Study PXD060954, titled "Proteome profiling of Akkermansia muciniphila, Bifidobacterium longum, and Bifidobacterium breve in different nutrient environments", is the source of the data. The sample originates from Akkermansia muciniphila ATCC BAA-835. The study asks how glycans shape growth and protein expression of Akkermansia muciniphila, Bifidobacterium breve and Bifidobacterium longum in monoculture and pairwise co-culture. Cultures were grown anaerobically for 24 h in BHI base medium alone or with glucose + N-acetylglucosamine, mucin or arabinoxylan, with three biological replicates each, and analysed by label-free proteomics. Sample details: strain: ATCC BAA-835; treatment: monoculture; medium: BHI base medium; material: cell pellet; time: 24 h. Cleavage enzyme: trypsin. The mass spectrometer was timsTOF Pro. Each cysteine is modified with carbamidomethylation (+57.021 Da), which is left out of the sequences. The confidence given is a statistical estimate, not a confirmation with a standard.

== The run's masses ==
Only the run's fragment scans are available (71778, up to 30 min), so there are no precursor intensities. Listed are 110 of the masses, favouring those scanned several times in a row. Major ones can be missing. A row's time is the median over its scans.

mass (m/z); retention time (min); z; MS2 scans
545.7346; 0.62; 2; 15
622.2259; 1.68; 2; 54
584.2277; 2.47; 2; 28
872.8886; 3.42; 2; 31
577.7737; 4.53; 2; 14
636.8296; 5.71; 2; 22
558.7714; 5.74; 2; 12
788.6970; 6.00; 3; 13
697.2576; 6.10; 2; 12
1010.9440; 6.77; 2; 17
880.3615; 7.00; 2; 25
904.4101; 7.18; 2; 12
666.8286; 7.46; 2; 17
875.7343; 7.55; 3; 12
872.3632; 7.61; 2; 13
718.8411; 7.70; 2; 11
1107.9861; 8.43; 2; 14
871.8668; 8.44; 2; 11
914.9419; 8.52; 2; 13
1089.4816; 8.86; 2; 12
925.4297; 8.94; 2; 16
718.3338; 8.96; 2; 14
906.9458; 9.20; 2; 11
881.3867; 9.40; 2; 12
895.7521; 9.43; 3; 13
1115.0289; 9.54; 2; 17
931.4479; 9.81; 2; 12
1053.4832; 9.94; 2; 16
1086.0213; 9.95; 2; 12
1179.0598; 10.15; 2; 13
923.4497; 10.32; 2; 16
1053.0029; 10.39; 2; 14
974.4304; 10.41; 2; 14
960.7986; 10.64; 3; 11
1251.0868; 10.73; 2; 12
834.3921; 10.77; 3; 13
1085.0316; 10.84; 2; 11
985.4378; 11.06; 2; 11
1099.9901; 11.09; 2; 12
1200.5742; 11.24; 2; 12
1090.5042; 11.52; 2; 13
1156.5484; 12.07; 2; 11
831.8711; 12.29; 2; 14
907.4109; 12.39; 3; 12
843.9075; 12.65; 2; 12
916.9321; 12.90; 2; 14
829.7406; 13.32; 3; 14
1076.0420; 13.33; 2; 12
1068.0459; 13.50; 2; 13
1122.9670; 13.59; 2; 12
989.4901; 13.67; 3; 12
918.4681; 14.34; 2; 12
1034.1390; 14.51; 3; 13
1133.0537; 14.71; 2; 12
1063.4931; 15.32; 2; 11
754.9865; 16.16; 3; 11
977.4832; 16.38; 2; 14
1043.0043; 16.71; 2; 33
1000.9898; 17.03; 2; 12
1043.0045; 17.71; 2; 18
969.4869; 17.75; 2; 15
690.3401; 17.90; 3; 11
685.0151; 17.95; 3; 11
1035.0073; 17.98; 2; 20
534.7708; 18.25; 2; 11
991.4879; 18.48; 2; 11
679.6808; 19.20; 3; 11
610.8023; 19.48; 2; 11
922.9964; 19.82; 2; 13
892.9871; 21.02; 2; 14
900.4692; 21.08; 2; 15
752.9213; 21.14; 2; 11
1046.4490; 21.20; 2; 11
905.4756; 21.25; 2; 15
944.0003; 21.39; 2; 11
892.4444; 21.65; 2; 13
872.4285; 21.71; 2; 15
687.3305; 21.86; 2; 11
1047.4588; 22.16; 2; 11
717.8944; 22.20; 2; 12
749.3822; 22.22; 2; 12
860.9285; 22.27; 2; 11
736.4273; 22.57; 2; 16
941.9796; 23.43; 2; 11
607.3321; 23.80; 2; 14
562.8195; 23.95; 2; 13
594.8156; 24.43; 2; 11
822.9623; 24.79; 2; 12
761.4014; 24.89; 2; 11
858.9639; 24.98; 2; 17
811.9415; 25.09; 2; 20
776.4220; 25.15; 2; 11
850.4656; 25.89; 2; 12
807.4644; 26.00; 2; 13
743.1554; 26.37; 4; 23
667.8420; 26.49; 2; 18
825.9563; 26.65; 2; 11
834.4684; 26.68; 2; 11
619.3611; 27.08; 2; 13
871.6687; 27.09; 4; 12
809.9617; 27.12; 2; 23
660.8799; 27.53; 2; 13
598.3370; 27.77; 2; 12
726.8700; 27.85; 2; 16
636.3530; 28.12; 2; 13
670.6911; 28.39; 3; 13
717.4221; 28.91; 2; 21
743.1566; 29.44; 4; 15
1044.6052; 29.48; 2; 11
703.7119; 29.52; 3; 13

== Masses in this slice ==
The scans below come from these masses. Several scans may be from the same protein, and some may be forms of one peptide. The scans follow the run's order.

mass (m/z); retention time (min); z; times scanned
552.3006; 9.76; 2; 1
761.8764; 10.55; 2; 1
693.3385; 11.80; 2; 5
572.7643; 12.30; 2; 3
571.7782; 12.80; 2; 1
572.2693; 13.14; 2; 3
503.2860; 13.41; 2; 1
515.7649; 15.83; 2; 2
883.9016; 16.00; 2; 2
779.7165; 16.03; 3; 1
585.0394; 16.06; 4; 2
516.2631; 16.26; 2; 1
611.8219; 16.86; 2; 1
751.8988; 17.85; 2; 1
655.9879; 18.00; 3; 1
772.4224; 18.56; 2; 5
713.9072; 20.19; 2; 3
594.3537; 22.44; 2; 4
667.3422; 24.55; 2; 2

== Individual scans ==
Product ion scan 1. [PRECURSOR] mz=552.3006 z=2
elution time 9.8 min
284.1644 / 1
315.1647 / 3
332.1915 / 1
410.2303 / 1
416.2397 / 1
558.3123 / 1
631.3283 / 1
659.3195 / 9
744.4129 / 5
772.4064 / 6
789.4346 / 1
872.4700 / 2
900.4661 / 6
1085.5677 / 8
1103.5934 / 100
Shortlist:
- RTWTNLQGK (85%)
Annotation: 315.1647 y3-NH3+ | 332.1915 y3+ | 416.2397 a3+ | 631.3283 a5+ | 659.3195 b5+ | 744.4129 a6+ | 772.4064 b6+ | 872.4700 a7+ | 900.4661 b7+ | 1103.5934 p+

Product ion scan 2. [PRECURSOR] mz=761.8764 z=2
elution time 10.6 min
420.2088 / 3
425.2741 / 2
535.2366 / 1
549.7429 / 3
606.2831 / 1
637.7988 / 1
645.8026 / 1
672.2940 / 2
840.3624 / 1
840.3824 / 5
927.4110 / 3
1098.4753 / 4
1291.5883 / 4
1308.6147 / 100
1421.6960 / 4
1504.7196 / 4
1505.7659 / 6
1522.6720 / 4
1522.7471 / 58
Shortlist:
- TLPIGNSPAHDDSAK (99%)
Annotation: 420.2088 y4+ | 425.2741 b4+ | 535.2366 y5+ | 549.7429 y11++ | 606.2831 y12++ | 645.8026 y13-H2O++ | 672.2940 y6+ | 840.3824 y8+ | 927.4110 y9+ | 1098.4753 y11+ | 1291.5883 y13-NH3+ | 1308.6147 y13+ | 1421.6960 y14+ | 1522.7471 p+

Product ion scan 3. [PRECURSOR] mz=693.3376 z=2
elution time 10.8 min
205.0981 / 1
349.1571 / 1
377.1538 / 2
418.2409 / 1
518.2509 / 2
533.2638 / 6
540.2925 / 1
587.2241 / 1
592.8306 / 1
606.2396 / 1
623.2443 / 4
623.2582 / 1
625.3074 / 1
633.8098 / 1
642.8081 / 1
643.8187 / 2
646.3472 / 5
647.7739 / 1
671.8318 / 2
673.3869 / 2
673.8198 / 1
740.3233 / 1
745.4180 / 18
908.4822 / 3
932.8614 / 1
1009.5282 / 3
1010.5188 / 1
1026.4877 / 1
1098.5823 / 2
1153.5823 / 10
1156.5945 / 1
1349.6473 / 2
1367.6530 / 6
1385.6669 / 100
Shortlist:
- TMGSTYVIDRDK (99%)
Annotation: 205.0981 a2+ | 377.1538 b4+ | 418.2409 y3+ | 533.2638 y4+ | 623.2443 b6-H2O+ | 633.8098 y11-H2O++ | 642.8081 y11++ | 646.3472 y5+ | 740.3233 b7+ | 745.4180 y6+ | 908.4822 y7+ | 1009.5282 y8+ | 1153.5823 y10+ | 1385.6669 p+

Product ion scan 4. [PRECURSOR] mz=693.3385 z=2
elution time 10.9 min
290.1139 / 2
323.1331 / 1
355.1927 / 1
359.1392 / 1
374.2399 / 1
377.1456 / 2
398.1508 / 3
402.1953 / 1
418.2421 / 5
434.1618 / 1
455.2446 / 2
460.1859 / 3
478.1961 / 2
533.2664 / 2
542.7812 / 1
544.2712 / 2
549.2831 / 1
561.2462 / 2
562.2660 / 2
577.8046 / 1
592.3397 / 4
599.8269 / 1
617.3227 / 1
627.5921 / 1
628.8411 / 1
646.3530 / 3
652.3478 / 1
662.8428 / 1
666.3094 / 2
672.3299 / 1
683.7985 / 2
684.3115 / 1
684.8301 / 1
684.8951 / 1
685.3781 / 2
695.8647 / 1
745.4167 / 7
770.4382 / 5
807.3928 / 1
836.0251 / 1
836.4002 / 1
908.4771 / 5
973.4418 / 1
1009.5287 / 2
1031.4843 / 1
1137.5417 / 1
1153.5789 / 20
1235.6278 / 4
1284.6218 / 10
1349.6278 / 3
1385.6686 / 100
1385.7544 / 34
Same precursor as scan 3 and at about the same time. The peaks in common include that scan's b4+, y3+, y4+, y5+, y6+, y7+, y8+ and y10+.
Shortlist:
- TMGSTYVIDRDK (99%)
Annotation: 290.1139 b3+ | 359.1392 b4-H2O+ | 377.1456 b4+ | 418.2421 y3+ | 460.1859 b5-H2O+ | 478.1961 b5+ | 533.2664 y4+ | 646.3530 y5+ | 684.8301 p-NH3++ | 745.4167 y6+ | 908.4771 y7+ | 1009.5287 y8+ | 1153.5789 y10+ | 1284.6218 y11+ | 1385.6686 p+

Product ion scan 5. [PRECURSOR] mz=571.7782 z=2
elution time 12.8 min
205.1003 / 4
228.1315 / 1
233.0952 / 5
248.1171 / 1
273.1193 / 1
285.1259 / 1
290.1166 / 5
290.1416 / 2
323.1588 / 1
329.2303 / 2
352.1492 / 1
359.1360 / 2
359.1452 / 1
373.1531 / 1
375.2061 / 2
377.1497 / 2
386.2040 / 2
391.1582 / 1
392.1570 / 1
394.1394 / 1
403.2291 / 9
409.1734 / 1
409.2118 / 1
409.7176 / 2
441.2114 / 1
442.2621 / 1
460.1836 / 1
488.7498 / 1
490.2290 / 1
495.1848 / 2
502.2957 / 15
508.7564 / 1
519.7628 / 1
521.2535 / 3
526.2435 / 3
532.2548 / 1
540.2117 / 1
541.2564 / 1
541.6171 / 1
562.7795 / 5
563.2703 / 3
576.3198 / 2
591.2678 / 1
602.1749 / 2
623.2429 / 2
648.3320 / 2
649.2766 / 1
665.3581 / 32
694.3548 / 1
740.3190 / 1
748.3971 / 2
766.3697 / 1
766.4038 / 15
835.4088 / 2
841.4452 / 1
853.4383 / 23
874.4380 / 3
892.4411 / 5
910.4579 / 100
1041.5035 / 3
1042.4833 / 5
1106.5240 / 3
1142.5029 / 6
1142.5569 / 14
Compared with scan 3, the neutral mass is about 243.12 Da lighter. The peaks in common include that scan's b4+ and b7+. Shifted by that mass: that scan's y4+ to 290.1416 (y2+ here), y5+ to 403.2291 (y3+ here), y6+ to 502.2957 (y4+ here), y7+ to 665.3581 (y5+ here), y8+ to 766.4038 (y6+ here).
Shortlist:
- TMGSTYVIDR (99%)
Annotation: 205.1003 a2+ | 233.0952 b2+ | 273.1193 y2-NH3+ | 290.1166 b3+ | 290.1416 y2+ | 352.1492 internal STY | 359.1360 b4-H2O+ | 377.1497 b4+ | 386.2040 y3-NH3+ | 403.2291 y3+ | 409.1734 internal GSTY | 460.1836 b5-H2O+ | 502.2957 y4+ | 521.2535 y9++ | 562.7795 p-H2O++ | 563.2703 p-NH3++ | 623.2429 b6-H2O+ | 648.3320 y5-NH3+ | 665.3581 y5+ | 740.3190 b7+ | 748.3971 y6-H2O+ | 766.4038 y6+ | 835.4088 b8-H2O+ | 853.4383 y7+ | 892.4411 y8-H2O+ | 910.4579 y8+ | 1041.5035 y9+

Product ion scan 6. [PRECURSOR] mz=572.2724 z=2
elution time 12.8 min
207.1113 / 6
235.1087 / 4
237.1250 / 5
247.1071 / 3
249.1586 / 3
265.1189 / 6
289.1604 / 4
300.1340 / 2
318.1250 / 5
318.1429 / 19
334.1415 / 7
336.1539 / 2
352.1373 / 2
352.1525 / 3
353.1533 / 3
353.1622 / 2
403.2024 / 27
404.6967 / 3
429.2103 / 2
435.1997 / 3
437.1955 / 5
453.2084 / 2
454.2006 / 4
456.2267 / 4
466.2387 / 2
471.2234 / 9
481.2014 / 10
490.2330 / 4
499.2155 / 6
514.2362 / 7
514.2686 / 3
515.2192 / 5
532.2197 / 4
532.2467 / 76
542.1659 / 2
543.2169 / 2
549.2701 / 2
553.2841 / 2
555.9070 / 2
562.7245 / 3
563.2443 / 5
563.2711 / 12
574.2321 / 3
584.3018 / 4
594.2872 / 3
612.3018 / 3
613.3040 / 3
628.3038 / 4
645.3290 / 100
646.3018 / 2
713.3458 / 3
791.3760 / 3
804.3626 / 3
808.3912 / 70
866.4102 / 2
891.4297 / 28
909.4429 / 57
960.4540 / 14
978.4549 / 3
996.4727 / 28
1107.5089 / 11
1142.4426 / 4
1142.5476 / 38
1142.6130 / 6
Shortlist:
- FSTYLENGGR (99%)
Annotation: 207.1113 a2+ | 235.1087 b2+ | 247.1071 internal TY-H2O | 265.1189 internal TY | 289.1604 y3+ | 318.1429 b3-H2O+ | 336.1539 b3+ | 403.2024 y4+ | 404.6967 y7++ | 471.2234 a4+ | 481.2014 b4-H2O+ | 490.2330 y9-NH3++ | 499.2155 b4+ | 514.2362 y5-H2O+ | 515.2192 y5-NH3+ | 532.2467 y5+ | 563.2711 p-H2O++ | 584.3018 a5+ | 594.2872 b5-H2O+ | 612.3018 b5+ | 628.3038 y6-NH3+ | 645.3290 y6+ | 791.3760 y7-NH3+ | 808.3912 y7+ | 891.4297 y8-H2O+ | 909.4429 y8+ | 978.4549 y9-H2O+ | 996.4727 y9+

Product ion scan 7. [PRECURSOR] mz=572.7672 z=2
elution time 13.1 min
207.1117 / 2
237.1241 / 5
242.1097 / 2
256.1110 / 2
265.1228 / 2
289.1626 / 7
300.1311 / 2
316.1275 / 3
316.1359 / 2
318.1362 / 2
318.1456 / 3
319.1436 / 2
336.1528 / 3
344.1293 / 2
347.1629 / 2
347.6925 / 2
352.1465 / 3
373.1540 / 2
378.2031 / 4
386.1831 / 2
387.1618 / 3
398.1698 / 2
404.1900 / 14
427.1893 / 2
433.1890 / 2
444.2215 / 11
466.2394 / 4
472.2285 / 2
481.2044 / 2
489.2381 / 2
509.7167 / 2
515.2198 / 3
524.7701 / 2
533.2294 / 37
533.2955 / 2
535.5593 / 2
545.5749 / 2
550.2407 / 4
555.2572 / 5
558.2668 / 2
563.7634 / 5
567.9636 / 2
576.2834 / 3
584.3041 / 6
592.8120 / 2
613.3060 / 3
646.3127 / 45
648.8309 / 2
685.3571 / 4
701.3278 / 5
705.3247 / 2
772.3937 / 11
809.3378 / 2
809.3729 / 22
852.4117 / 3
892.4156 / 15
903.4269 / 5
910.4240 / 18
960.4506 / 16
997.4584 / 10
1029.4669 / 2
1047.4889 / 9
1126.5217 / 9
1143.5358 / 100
Compared with scan 6, this peptide measures about 0.99 Da heavier. The peaks in common include that scan's b3+ and y3+. Shifted by that mass: scan 6's y4+ to 404.1900, y5+ to 533.2294, y6+ to 646.3127, y7+ to 809.3729, y8+ to 910.4240.
Shortlist:
- FSTYLEN[+0.9840]GGR (99%)
Annotation: 207.1117 a2+ | 289.1626 y3+ | 318.1456 b3-H2O+ | 336.1528 b3+ | 352.1465 internal STY | 378.2031 internal TYL | 387.1618 y4-NH3+ | 404.1900 y4+ | 481.2044 b4-H2O+ | 515.2198 y5-H2O+ | 533.2294 y5+ | 563.7634 p-H2O++ | 646.3127 y6+ | 809.3729 y7+ | 892.4156 y8-H2O+ | 910.4240 y8+ | 997.4584 y9+

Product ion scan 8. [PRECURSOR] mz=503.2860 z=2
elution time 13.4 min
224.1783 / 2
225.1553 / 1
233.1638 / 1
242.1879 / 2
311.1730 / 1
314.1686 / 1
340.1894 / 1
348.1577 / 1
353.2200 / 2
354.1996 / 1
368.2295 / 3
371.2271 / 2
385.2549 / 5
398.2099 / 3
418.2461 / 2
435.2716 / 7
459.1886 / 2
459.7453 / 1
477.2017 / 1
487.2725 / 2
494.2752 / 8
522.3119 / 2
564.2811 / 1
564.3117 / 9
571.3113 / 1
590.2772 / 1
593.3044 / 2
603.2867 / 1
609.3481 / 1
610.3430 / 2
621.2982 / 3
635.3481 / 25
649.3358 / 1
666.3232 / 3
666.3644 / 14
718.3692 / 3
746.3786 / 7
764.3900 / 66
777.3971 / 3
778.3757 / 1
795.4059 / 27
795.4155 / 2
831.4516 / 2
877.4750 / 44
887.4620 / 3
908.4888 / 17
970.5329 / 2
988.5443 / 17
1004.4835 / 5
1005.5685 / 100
Shortlist:
- KLEAEFIR (90%)
Annotation: 224.1783 b2-H2O+ | 225.1553 b2-NH3+ | 242.1879 b2+ | 314.1686 internal LEA | 353.2200 b3-H2O+ | 354.1996 b3-NH3+ | 371.2271 b3+ | 418.2461 y3-NH3+ | 435.2716 y3+ | 494.2752 p-H2O++ | 564.3117 y4+ | 571.3113 b5+ | 635.3481 y5+ | 718.3692 b6+ | 746.3786 y6-H2O+ | 764.3900 y6+ | 831.4516 b7+ | 877.4750 y7+ | 1005.5685 p+

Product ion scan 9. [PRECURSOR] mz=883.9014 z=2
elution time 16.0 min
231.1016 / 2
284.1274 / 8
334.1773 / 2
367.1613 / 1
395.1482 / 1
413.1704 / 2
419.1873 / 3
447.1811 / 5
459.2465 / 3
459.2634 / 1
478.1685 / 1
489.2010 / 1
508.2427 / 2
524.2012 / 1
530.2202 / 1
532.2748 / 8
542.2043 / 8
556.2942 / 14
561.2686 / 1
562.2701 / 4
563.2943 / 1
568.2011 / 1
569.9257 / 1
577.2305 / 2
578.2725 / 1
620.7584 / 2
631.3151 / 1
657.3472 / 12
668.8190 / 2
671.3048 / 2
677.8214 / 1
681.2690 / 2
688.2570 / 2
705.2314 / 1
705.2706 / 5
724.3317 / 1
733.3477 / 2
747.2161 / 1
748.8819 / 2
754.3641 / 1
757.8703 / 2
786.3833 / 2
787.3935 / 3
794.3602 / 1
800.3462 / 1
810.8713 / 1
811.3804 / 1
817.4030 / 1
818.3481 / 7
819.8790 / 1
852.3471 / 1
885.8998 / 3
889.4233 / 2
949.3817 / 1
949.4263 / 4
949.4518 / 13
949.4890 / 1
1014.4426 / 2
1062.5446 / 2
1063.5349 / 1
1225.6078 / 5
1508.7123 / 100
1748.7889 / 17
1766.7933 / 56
Shortlist:
- EEPGEYIYETPHFR (99%)
Annotation: 231.1016 a2+ | 395.1482 b4-H2O+ | 413.1704 b4+ | 459.2465 y3+ | 524.2012 b5-H2O+ | 542.2043 b5+ | 556.2942 y4+ | 657.3472 y5+ | 668.8190 y10-H2O++ | 677.8214 y10++ | 705.2706 b6+ | 786.3833 y6+ | 800.3462 b7-H2O+ | 810.8713 y13-NH3++ | 811.3804 y13-NH3++ isotope | 818.3481 b7+ | 949.4518 y7+ | 1062.5446 y8+ | 1225.6078 y9+ | 1508.7123 y12+ | 1766.7933 p+

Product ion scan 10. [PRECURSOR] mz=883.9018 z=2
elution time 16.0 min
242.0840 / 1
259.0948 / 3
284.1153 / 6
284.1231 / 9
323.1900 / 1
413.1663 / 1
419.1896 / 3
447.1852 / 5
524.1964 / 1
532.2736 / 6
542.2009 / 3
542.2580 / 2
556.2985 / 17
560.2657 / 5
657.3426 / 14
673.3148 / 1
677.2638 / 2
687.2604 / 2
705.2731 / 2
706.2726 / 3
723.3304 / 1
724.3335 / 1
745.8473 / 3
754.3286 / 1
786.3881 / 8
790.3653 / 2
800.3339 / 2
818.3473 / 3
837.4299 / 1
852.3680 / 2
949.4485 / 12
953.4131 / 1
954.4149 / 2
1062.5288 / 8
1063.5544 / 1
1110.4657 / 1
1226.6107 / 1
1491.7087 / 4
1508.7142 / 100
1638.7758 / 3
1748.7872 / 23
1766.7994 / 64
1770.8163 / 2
Same precursor as scan 9 and at about the same time. Shared peaks include that scan's b6+, b7+, y4+, y5+, y6+, y7+, y8+ and y12+.
Shortlist:
- EEPGEYIYETPHFR (99%)
Annotation: 259.0948 b2+ | 284.1231 internal EPG | 413.1663 b4+ | 447.1852 internal PGEY | 524.1964 b5-H2O+ | 542.2009 b5+ | 556.2985 y4+ | 657.3426 y5+ | 687.2604 b6-H2O+ | 705.2731 b6+ | 723.3304 internal PGEYIY | 745.8473 y12-H2O++ | 786.3881 y6+ | 790.3653 a7+ | 800.3339 b7-H2O+ | 818.3473 b7+ | 949.4485 y7+ | 1062.5288 y8+ | 1110.4657 b9+ | 1491.7087 y12-NH3+ | 1508.7142 y12+ | 1766.7994 p+

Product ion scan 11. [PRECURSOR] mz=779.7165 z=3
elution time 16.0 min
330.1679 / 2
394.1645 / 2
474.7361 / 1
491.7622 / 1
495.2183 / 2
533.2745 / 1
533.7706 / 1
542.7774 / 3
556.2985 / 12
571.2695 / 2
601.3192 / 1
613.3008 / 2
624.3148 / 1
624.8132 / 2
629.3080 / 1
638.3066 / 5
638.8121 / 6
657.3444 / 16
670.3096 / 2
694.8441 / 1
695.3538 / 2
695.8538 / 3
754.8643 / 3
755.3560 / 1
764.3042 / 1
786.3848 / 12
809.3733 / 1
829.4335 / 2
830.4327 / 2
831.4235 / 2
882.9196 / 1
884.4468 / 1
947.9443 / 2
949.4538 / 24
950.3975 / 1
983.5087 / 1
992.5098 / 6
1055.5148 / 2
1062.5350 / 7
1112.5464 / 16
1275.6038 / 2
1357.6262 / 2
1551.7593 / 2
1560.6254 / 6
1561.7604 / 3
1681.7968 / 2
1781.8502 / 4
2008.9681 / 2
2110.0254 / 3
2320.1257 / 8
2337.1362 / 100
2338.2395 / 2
Relative to scan 10, the neutral mass is about 570.34 Da heavier. The peaks in common include scan 10's y4+, y5+, y6+, y7+ and y8+. Moved by the same mass: that scan's b2+ to 829.4335 (b7+ here), b4+ to 983.5087 (b9+ here), b5+ to 1112.5464 (b10+ here), b6+ to 1275.6038 (b11+ here).
Shortlist:
- VETIKEEPGEYIYETPHFR (99%)
Annotation: 330.1679 b3+ | 556.2985 y4+ | 613.3008 y9++ | 629.3080 b11-H2O++ | 638.3066 b11++ | 638.8121 b11++ isotope | 657.3444 y5+ | 694.8441 b12++ | 754.8643 y12++ | 786.3848 y6+ | 829.4335 b7+ | 830.4327 b7+ isotope | 882.9196 b15-NH3++ | 947.9443 y15++ | 949.4538 y7+ | 983.5087 b9+ | 1062.5350 y8+ | 1112.5464 b10+ | 1275.6038 b11+ | 1551.7593 b13+ | 1781.8502 b15+ | 2337.1362 p+

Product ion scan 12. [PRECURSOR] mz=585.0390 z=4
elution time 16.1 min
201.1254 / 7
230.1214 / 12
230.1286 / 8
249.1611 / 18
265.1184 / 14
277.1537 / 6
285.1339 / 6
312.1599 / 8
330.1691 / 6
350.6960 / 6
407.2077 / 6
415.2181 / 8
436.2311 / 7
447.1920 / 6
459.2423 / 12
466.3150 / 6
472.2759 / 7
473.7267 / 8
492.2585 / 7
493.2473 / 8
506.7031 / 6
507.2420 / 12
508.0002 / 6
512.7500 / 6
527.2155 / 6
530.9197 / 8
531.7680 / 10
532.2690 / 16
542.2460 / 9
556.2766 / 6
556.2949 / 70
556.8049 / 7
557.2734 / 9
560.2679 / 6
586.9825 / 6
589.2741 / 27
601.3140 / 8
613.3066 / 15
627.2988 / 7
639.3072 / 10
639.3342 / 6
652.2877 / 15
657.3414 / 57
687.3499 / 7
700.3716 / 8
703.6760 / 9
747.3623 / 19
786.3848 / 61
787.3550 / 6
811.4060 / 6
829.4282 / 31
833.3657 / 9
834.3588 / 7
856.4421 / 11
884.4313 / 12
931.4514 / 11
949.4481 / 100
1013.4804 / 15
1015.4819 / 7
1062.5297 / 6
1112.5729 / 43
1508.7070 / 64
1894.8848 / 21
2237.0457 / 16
The same neutral mass as scan 11, in a different charge state and at about the same time. Shared peaks include scan 11's b7+, y4+, y5+, y6+, y7+, y8+ and y9++.
Shortlist:
- VETIKEEPGEYIYETPHFR (99%)
Annotation: 201.1254 a2+ | 230.1286 y3++ | 277.1537 internal YI | 285.1339 internal HF | 350.6960 b6++ | 415.2181 b7++ | 459.2423 y3+ | 472.2759 internal ETIK | 492.2585 b9++ | 507.2420 internal IYET | 531.7680 y8++ | 556.2949 y4+ | 560.2679 y18++++ | 613.3066 y9++ | 639.3342 y5-H2O+ | 657.3414 y5+ | 703.6760 y17+++ | 786.3848 y6+ | 811.4060 b7-H2O+ | 829.4282 b7+ | 949.4481 y7+ | 1062.5297 y8+ | 1508.7070 y12+ | 1894.8848 y15+

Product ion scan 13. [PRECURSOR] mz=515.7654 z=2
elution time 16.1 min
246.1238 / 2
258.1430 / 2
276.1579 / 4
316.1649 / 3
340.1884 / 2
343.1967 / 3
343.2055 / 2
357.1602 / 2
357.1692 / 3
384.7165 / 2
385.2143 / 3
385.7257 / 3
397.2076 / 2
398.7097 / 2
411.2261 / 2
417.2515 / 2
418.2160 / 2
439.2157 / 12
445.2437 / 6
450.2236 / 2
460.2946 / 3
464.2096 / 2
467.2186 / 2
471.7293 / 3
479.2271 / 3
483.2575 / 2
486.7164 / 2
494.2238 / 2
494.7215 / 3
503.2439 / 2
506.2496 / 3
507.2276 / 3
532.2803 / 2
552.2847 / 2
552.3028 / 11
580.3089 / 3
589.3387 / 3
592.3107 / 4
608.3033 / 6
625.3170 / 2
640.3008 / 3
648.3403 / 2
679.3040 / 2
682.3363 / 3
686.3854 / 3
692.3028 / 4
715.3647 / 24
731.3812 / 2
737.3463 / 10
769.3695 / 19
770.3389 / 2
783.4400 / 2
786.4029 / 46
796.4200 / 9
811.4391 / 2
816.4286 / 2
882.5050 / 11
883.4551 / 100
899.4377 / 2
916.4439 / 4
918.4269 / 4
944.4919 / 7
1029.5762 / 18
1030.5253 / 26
Shortlist:
- FPAYLYEK (99%)
Annotation: 258.1430 y2-H2O+ | 276.1579 y2+ | 316.1649 b3+ | 439.2157 y3+ | 445.2437 internal PAYL | 479.2271 b4+ | 552.3028 y4+ | 592.3107 b5+ | 608.3033 internal PAYLY | 715.3647 y5+ | 737.3463 internal PAYLYE | 769.3695 y6-NH3+ | 786.4029 y6+ | 883.4551 y7+ | 1030.5253 p+

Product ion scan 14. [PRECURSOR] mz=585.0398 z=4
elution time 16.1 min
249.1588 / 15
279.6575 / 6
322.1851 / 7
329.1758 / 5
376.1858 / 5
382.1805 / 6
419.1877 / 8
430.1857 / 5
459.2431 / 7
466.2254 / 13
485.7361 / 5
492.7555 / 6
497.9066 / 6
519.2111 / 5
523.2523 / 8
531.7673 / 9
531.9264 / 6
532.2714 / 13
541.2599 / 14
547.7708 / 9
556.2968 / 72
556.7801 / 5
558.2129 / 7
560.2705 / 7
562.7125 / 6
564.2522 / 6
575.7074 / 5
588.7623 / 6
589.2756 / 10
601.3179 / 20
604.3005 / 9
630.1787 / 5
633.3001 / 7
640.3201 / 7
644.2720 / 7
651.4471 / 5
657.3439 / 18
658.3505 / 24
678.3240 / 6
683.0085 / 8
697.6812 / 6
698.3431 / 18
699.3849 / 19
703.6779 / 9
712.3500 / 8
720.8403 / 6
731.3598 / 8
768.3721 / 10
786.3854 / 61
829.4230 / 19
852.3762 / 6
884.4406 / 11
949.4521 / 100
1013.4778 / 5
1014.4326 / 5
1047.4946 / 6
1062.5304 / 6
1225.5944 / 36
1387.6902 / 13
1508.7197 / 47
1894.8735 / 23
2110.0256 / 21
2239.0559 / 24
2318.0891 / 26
Same neutral mass as scan 11, in a different charge state and at about the same time. Shared peaks include that scan's b7+, y4+, y5+, y6+, y7+ and y8+.
Shortlist:
- VETIKEEPGEYIYETPHFR (99%)
Annotation: 322.1851 y2+ | 329.1758 y5++ | 459.2431 y3+ | 466.2254 y7-H2O++ | 523.2523 y8-NH3++ | 531.7673 y8++ | 547.7708 b10-H2O++ | 556.2968 y4+ | 556.7801 b10++ | 560.2705 y18++++ | 604.3005 y9-H2O++ | 640.3201 y5-NH3+ | 657.3439 y5+ | 703.6779 y17+++ | 768.3721 y6-H2O+ | 786.3854 y6+ | 829.4230 b7+ | 949.4521 y7+ | 1062.5304 y8+ | 1225.5944 y9+ | 1508.7197 y12+ | 1894.8735 y15+

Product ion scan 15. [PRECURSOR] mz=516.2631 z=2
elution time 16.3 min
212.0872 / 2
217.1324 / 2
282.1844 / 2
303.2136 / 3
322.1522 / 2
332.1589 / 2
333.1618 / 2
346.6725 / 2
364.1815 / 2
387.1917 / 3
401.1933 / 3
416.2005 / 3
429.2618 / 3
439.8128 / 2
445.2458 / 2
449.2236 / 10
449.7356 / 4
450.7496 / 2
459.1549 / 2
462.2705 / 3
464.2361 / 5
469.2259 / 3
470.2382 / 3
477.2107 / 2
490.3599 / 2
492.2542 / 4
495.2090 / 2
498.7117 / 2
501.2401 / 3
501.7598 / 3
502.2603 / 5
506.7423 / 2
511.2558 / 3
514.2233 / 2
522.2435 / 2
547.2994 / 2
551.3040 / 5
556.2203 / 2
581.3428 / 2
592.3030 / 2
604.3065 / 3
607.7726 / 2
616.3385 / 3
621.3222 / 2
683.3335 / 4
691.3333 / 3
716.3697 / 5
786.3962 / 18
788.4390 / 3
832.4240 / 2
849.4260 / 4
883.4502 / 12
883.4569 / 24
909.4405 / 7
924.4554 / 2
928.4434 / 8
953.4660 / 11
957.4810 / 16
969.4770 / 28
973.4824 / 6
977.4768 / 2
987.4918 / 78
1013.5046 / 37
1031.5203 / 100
Shortlist:
- FPAYLYEK selected as M+1 (30%)
Annotation: 217.1324 a2+ | 592.3030 b5+ | 786.3962 y6+ | 883.4569 y7+

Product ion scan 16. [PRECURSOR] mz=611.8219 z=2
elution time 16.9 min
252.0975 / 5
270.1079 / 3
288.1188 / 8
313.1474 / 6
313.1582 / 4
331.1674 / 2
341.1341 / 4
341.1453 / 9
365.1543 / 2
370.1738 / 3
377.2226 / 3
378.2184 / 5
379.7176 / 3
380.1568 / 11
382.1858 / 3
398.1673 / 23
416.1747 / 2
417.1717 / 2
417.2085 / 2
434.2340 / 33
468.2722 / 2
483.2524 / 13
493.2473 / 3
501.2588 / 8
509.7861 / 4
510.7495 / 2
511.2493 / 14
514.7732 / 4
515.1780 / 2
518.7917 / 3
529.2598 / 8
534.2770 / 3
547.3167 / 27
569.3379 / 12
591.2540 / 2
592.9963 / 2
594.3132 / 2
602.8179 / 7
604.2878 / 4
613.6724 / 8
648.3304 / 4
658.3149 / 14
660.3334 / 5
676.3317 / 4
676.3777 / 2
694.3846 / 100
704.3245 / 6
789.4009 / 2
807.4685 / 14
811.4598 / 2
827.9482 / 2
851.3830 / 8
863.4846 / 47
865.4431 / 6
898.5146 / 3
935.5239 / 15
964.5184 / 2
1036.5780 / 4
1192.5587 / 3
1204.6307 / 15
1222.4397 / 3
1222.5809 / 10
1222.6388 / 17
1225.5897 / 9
Shortlist:
- EGTAGIFLGTTR (99%)
Annotation: 270.1079 b3-H2O+ | 288.1188 b3+ | 341.1453 b4-H2O+ | 398.1673 b5-H2O+ | 416.1747 b5+ | 417.2085 y4-NH3+ | 434.2340 y4+ | 468.2722 y9++ | 509.7861 y10-H2O++ | 511.2493 b6-H2O+ | 518.7917 y10++ | 529.2598 b6+ | 547.3167 y5+ | 602.8179 p-H2O++ | 648.3304 a7+ | 658.3149 b7-H2O+ | 676.3317 b7+ | 676.3777 y6-H2O+ | 694.3846 y6+ | 789.4009 b8+ | 807.4685 y7+ | 935.5239 y9+ | 1036.5780 y10+ | 1222.6388 p+

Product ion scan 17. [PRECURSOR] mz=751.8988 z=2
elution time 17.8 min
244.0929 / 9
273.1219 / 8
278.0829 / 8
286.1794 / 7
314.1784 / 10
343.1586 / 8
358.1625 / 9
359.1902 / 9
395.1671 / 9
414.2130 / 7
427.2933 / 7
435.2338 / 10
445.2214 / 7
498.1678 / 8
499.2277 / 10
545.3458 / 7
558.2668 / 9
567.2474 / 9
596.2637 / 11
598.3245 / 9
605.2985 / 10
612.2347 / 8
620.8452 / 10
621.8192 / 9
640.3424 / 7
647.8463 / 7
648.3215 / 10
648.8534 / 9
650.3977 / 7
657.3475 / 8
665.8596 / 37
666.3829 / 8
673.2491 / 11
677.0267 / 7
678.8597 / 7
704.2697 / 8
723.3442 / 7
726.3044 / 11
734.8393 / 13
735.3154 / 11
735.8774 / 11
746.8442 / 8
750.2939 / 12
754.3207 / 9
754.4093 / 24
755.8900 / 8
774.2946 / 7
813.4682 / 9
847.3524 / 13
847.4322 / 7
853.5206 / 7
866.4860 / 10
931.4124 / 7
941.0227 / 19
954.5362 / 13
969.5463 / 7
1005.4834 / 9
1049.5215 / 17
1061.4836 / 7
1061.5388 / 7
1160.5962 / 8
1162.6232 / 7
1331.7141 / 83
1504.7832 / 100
Shortlist: no confident match

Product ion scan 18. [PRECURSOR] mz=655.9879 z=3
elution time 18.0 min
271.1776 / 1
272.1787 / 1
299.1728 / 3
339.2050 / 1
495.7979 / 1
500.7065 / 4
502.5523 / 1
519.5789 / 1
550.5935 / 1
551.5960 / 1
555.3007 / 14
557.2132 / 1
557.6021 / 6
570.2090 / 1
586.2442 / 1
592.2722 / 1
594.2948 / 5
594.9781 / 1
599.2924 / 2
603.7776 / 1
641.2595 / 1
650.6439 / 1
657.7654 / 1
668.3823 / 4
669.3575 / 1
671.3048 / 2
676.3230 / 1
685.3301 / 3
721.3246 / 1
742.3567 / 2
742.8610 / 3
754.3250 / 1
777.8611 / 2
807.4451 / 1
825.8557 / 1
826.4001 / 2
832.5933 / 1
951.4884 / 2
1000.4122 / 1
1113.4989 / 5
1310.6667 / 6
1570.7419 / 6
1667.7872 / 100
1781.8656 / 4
Shortlist:
- GGALPSNTADNYHLPWPR (90%)
Annotation: 271.1776 a4+ | 299.1728 b4+ | 555.3007 y4+ | 586.2442 internal PSNTAD | 594.2948 y15+++ | 599.2924 y9++ | 668.3823 y5+ | 676.3230 y11-H2O++ | 685.3301 y11++ | 742.3567 y12++ | 742.8610 y12++ isotope | 951.4884 y7-NH3+ | 1570.7419 y13+ | 1667.7872 y14+

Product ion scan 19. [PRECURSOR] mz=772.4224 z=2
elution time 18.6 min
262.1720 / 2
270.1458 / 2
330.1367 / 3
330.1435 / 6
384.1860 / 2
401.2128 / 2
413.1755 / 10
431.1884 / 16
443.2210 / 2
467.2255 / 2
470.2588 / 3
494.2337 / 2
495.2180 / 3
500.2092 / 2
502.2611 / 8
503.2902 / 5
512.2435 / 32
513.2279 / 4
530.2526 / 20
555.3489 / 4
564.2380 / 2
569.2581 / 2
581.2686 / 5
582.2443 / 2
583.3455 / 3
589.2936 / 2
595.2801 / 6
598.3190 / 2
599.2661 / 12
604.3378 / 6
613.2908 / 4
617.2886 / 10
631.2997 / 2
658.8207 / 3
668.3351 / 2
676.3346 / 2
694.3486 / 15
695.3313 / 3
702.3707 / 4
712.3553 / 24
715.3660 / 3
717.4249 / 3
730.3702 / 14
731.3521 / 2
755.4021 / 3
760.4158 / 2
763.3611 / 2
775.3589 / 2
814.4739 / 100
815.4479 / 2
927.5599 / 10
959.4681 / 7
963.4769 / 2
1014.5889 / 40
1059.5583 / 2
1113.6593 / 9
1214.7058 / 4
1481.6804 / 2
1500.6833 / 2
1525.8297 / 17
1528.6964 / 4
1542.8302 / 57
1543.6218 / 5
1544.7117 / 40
Shortlist:
- SGGQTVSIPLTQLSR (99%)
Annotation: 330.1435 b4+ | 413.1755 b5-H2O+ | 431.1884 b5+ | 502.2611 a6+ | 503.2902 y4+ | 512.2435 b6-H2O+ | 513.2279 b6-NH3+ | 530.2526 b6+ | 589.2936 a7+ | 604.3378 y5+ | 617.2886 b7+ | 702.3707 a8+ | 712.3553 b8-H2O+ | 717.4249 y6+ | 730.3702 b8+ | 814.4739 y7+ | 927.5599 y8+ | 1014.5889 y9+ | 1113.6593 y10+ | 1214.7058 y11+

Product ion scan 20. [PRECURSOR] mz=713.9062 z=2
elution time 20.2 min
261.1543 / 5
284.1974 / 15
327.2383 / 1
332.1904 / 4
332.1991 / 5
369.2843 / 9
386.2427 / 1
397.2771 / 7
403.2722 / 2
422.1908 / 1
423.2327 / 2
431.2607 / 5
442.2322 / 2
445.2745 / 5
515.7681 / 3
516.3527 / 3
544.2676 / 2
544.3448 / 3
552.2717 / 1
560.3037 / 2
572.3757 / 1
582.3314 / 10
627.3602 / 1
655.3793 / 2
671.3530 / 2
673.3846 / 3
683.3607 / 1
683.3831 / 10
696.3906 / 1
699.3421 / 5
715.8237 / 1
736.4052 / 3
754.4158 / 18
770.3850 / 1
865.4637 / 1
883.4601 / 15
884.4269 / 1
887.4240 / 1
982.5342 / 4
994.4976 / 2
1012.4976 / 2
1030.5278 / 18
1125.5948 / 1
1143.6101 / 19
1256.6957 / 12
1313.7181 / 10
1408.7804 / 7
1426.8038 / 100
Shortlist:
- LGLLFEATHLANK (99%)
Annotation: 261.1543 y2+ | 284.1974 b3+ | 332.1904 y3+ | 369.2843 a4+ | 397.2771 b4+ | 423.2327 internal ATHL | 431.2607 internal GLLF | 442.2322 y8++ | 445.2745 y4+ | 515.7681 y9++ | 516.3527 a5+ | 544.3448 b5+ | 582.3314 y5+ | 655.3793 b6-H2O+ | 673.3846 b6+ | 683.3831 y6+ | 736.4052 y7-H2O+ | 754.4158 y7+ | 883.4601 y8+ | 982.5342 b9+ | 1030.5278 y9+ | 1125.5948 y10-H2O+ | 1143.6101 y10+ | 1256.6957 y11+ | 1313.7181 y12+ | 1426.8038 p+

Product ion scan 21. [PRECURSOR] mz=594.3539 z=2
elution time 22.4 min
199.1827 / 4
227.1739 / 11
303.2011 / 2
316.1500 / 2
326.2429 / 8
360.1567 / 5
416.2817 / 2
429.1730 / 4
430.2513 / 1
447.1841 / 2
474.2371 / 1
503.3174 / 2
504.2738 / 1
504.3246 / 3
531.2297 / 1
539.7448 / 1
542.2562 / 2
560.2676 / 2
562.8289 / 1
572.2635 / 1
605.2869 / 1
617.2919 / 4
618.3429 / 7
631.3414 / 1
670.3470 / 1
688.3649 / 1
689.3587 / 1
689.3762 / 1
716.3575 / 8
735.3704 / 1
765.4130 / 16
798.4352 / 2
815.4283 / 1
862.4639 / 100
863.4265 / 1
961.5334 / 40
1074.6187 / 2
Shortlist:
- ILVPFDSLGVK (99%)
Annotation: 199.1827 a2+ | 227.1739 b2+ | 303.2011 y3+ | 316.1500 internal DSL | 326.2429 b3+ | 360.1567 internal PFD | 416.2817 y4+ | 447.1841 internal PFDS | 503.3174 y5+ | 560.2676 internal PFDSL | 617.2919 internal PFDSLG | 618.3429 y6+ | 765.4130 y7+ | 862.4639 y8+ | 961.5334 y9+ | 1074.6187 y10+

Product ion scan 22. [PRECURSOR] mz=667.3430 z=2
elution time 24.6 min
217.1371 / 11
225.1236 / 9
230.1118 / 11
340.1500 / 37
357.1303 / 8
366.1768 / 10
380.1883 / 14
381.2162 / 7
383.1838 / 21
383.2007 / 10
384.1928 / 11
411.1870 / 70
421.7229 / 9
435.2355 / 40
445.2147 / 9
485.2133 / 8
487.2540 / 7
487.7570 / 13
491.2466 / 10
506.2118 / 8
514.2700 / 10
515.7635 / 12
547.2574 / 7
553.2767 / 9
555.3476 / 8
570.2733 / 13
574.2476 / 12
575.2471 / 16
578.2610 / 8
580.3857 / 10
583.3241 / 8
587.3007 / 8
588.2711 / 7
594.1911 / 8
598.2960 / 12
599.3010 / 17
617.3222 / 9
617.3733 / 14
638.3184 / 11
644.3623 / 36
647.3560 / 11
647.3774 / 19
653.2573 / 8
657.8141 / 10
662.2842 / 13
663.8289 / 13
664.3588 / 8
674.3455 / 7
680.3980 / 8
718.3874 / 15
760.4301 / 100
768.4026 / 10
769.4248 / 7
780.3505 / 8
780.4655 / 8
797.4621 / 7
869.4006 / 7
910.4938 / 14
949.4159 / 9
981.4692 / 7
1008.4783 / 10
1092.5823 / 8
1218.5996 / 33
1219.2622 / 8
Shortlist: no peptide assigned

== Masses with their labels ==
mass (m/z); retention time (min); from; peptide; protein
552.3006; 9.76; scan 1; RTWTNLQGK; SLA1 homology domain-containing protein (B2UKX2)
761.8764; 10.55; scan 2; TLPIGNSPAHDDSAK; SLA1 homology domain-containing protein (B2UKX2)
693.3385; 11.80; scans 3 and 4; TMGSTYVIDRDK; SLA1 homology domain-containing protein (B2UKX2)
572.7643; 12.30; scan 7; FSTYLEN[+0.9840]GGR; SLA1 homology domain-containing protein (B2UKX2)
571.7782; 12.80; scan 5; TMGSTYVIDR; SLA1 homology domain-containing protein (B2UKX2)
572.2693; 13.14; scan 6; FSTYLENGGR; SLA1 homology domain-containing protein (B2UKX2)
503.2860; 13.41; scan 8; KLEAEFIR; SLA1 homology domain-containing protein (B2UKX2)
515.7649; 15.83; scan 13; FPAYLYEK; SLA1 homology domain-containing protein (B2UKX2)
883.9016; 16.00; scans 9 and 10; EEPGEYIYETPHFR; SLA1 homology domain-containing protein (B2UKX2)
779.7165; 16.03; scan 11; VETIKEEPGEYIYETPHFR; SLA1 homology domain-containing protein (B2UKX2)
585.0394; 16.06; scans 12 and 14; VETIKEEPGEYIYETPHFR; SLA1 homology domain-containing protein (B2UKX2)
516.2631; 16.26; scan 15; FPAYLYEK selected as M+1 (only a guess); SLA1 homology domain-containing protein (B2UKX2), if the peptide is right
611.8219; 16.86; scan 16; EGTAGIFLGTTR; SLA1 homology domain-containing protein (B2UKX2)
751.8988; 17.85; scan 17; no label; -
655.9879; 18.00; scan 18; GGALPSNTADNYHLPWPR; SLA1 homology domain-containing protein (B2UKX2)
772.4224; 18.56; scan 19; SGGQTVSIPLTQLSR; SLA1 homology domain-containing protein (B2UKX2)
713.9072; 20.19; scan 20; LGLLFEATHLANK; SLA1 homology domain-containing protein (B2UKX2)
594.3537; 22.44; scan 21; ILVPFDSLGVK; SLA1 homology domain-containing protein (B2UKX2)
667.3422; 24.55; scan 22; no label; -

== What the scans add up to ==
- Scans 1, 2, 3, 4, 5, 6, 7, 8, 9, 10, 11, 12, 13, 14, 16, 18, 19, 20 and 21: 14 peptides of SLA1 homology domain-containing protein (Amuc_1423, B2UKX2). These scans cover residues 35-51, 62-76, 88-105, 115-133, 148-205 and 212-234 of its 403 residues. Scan 15 may belong here too.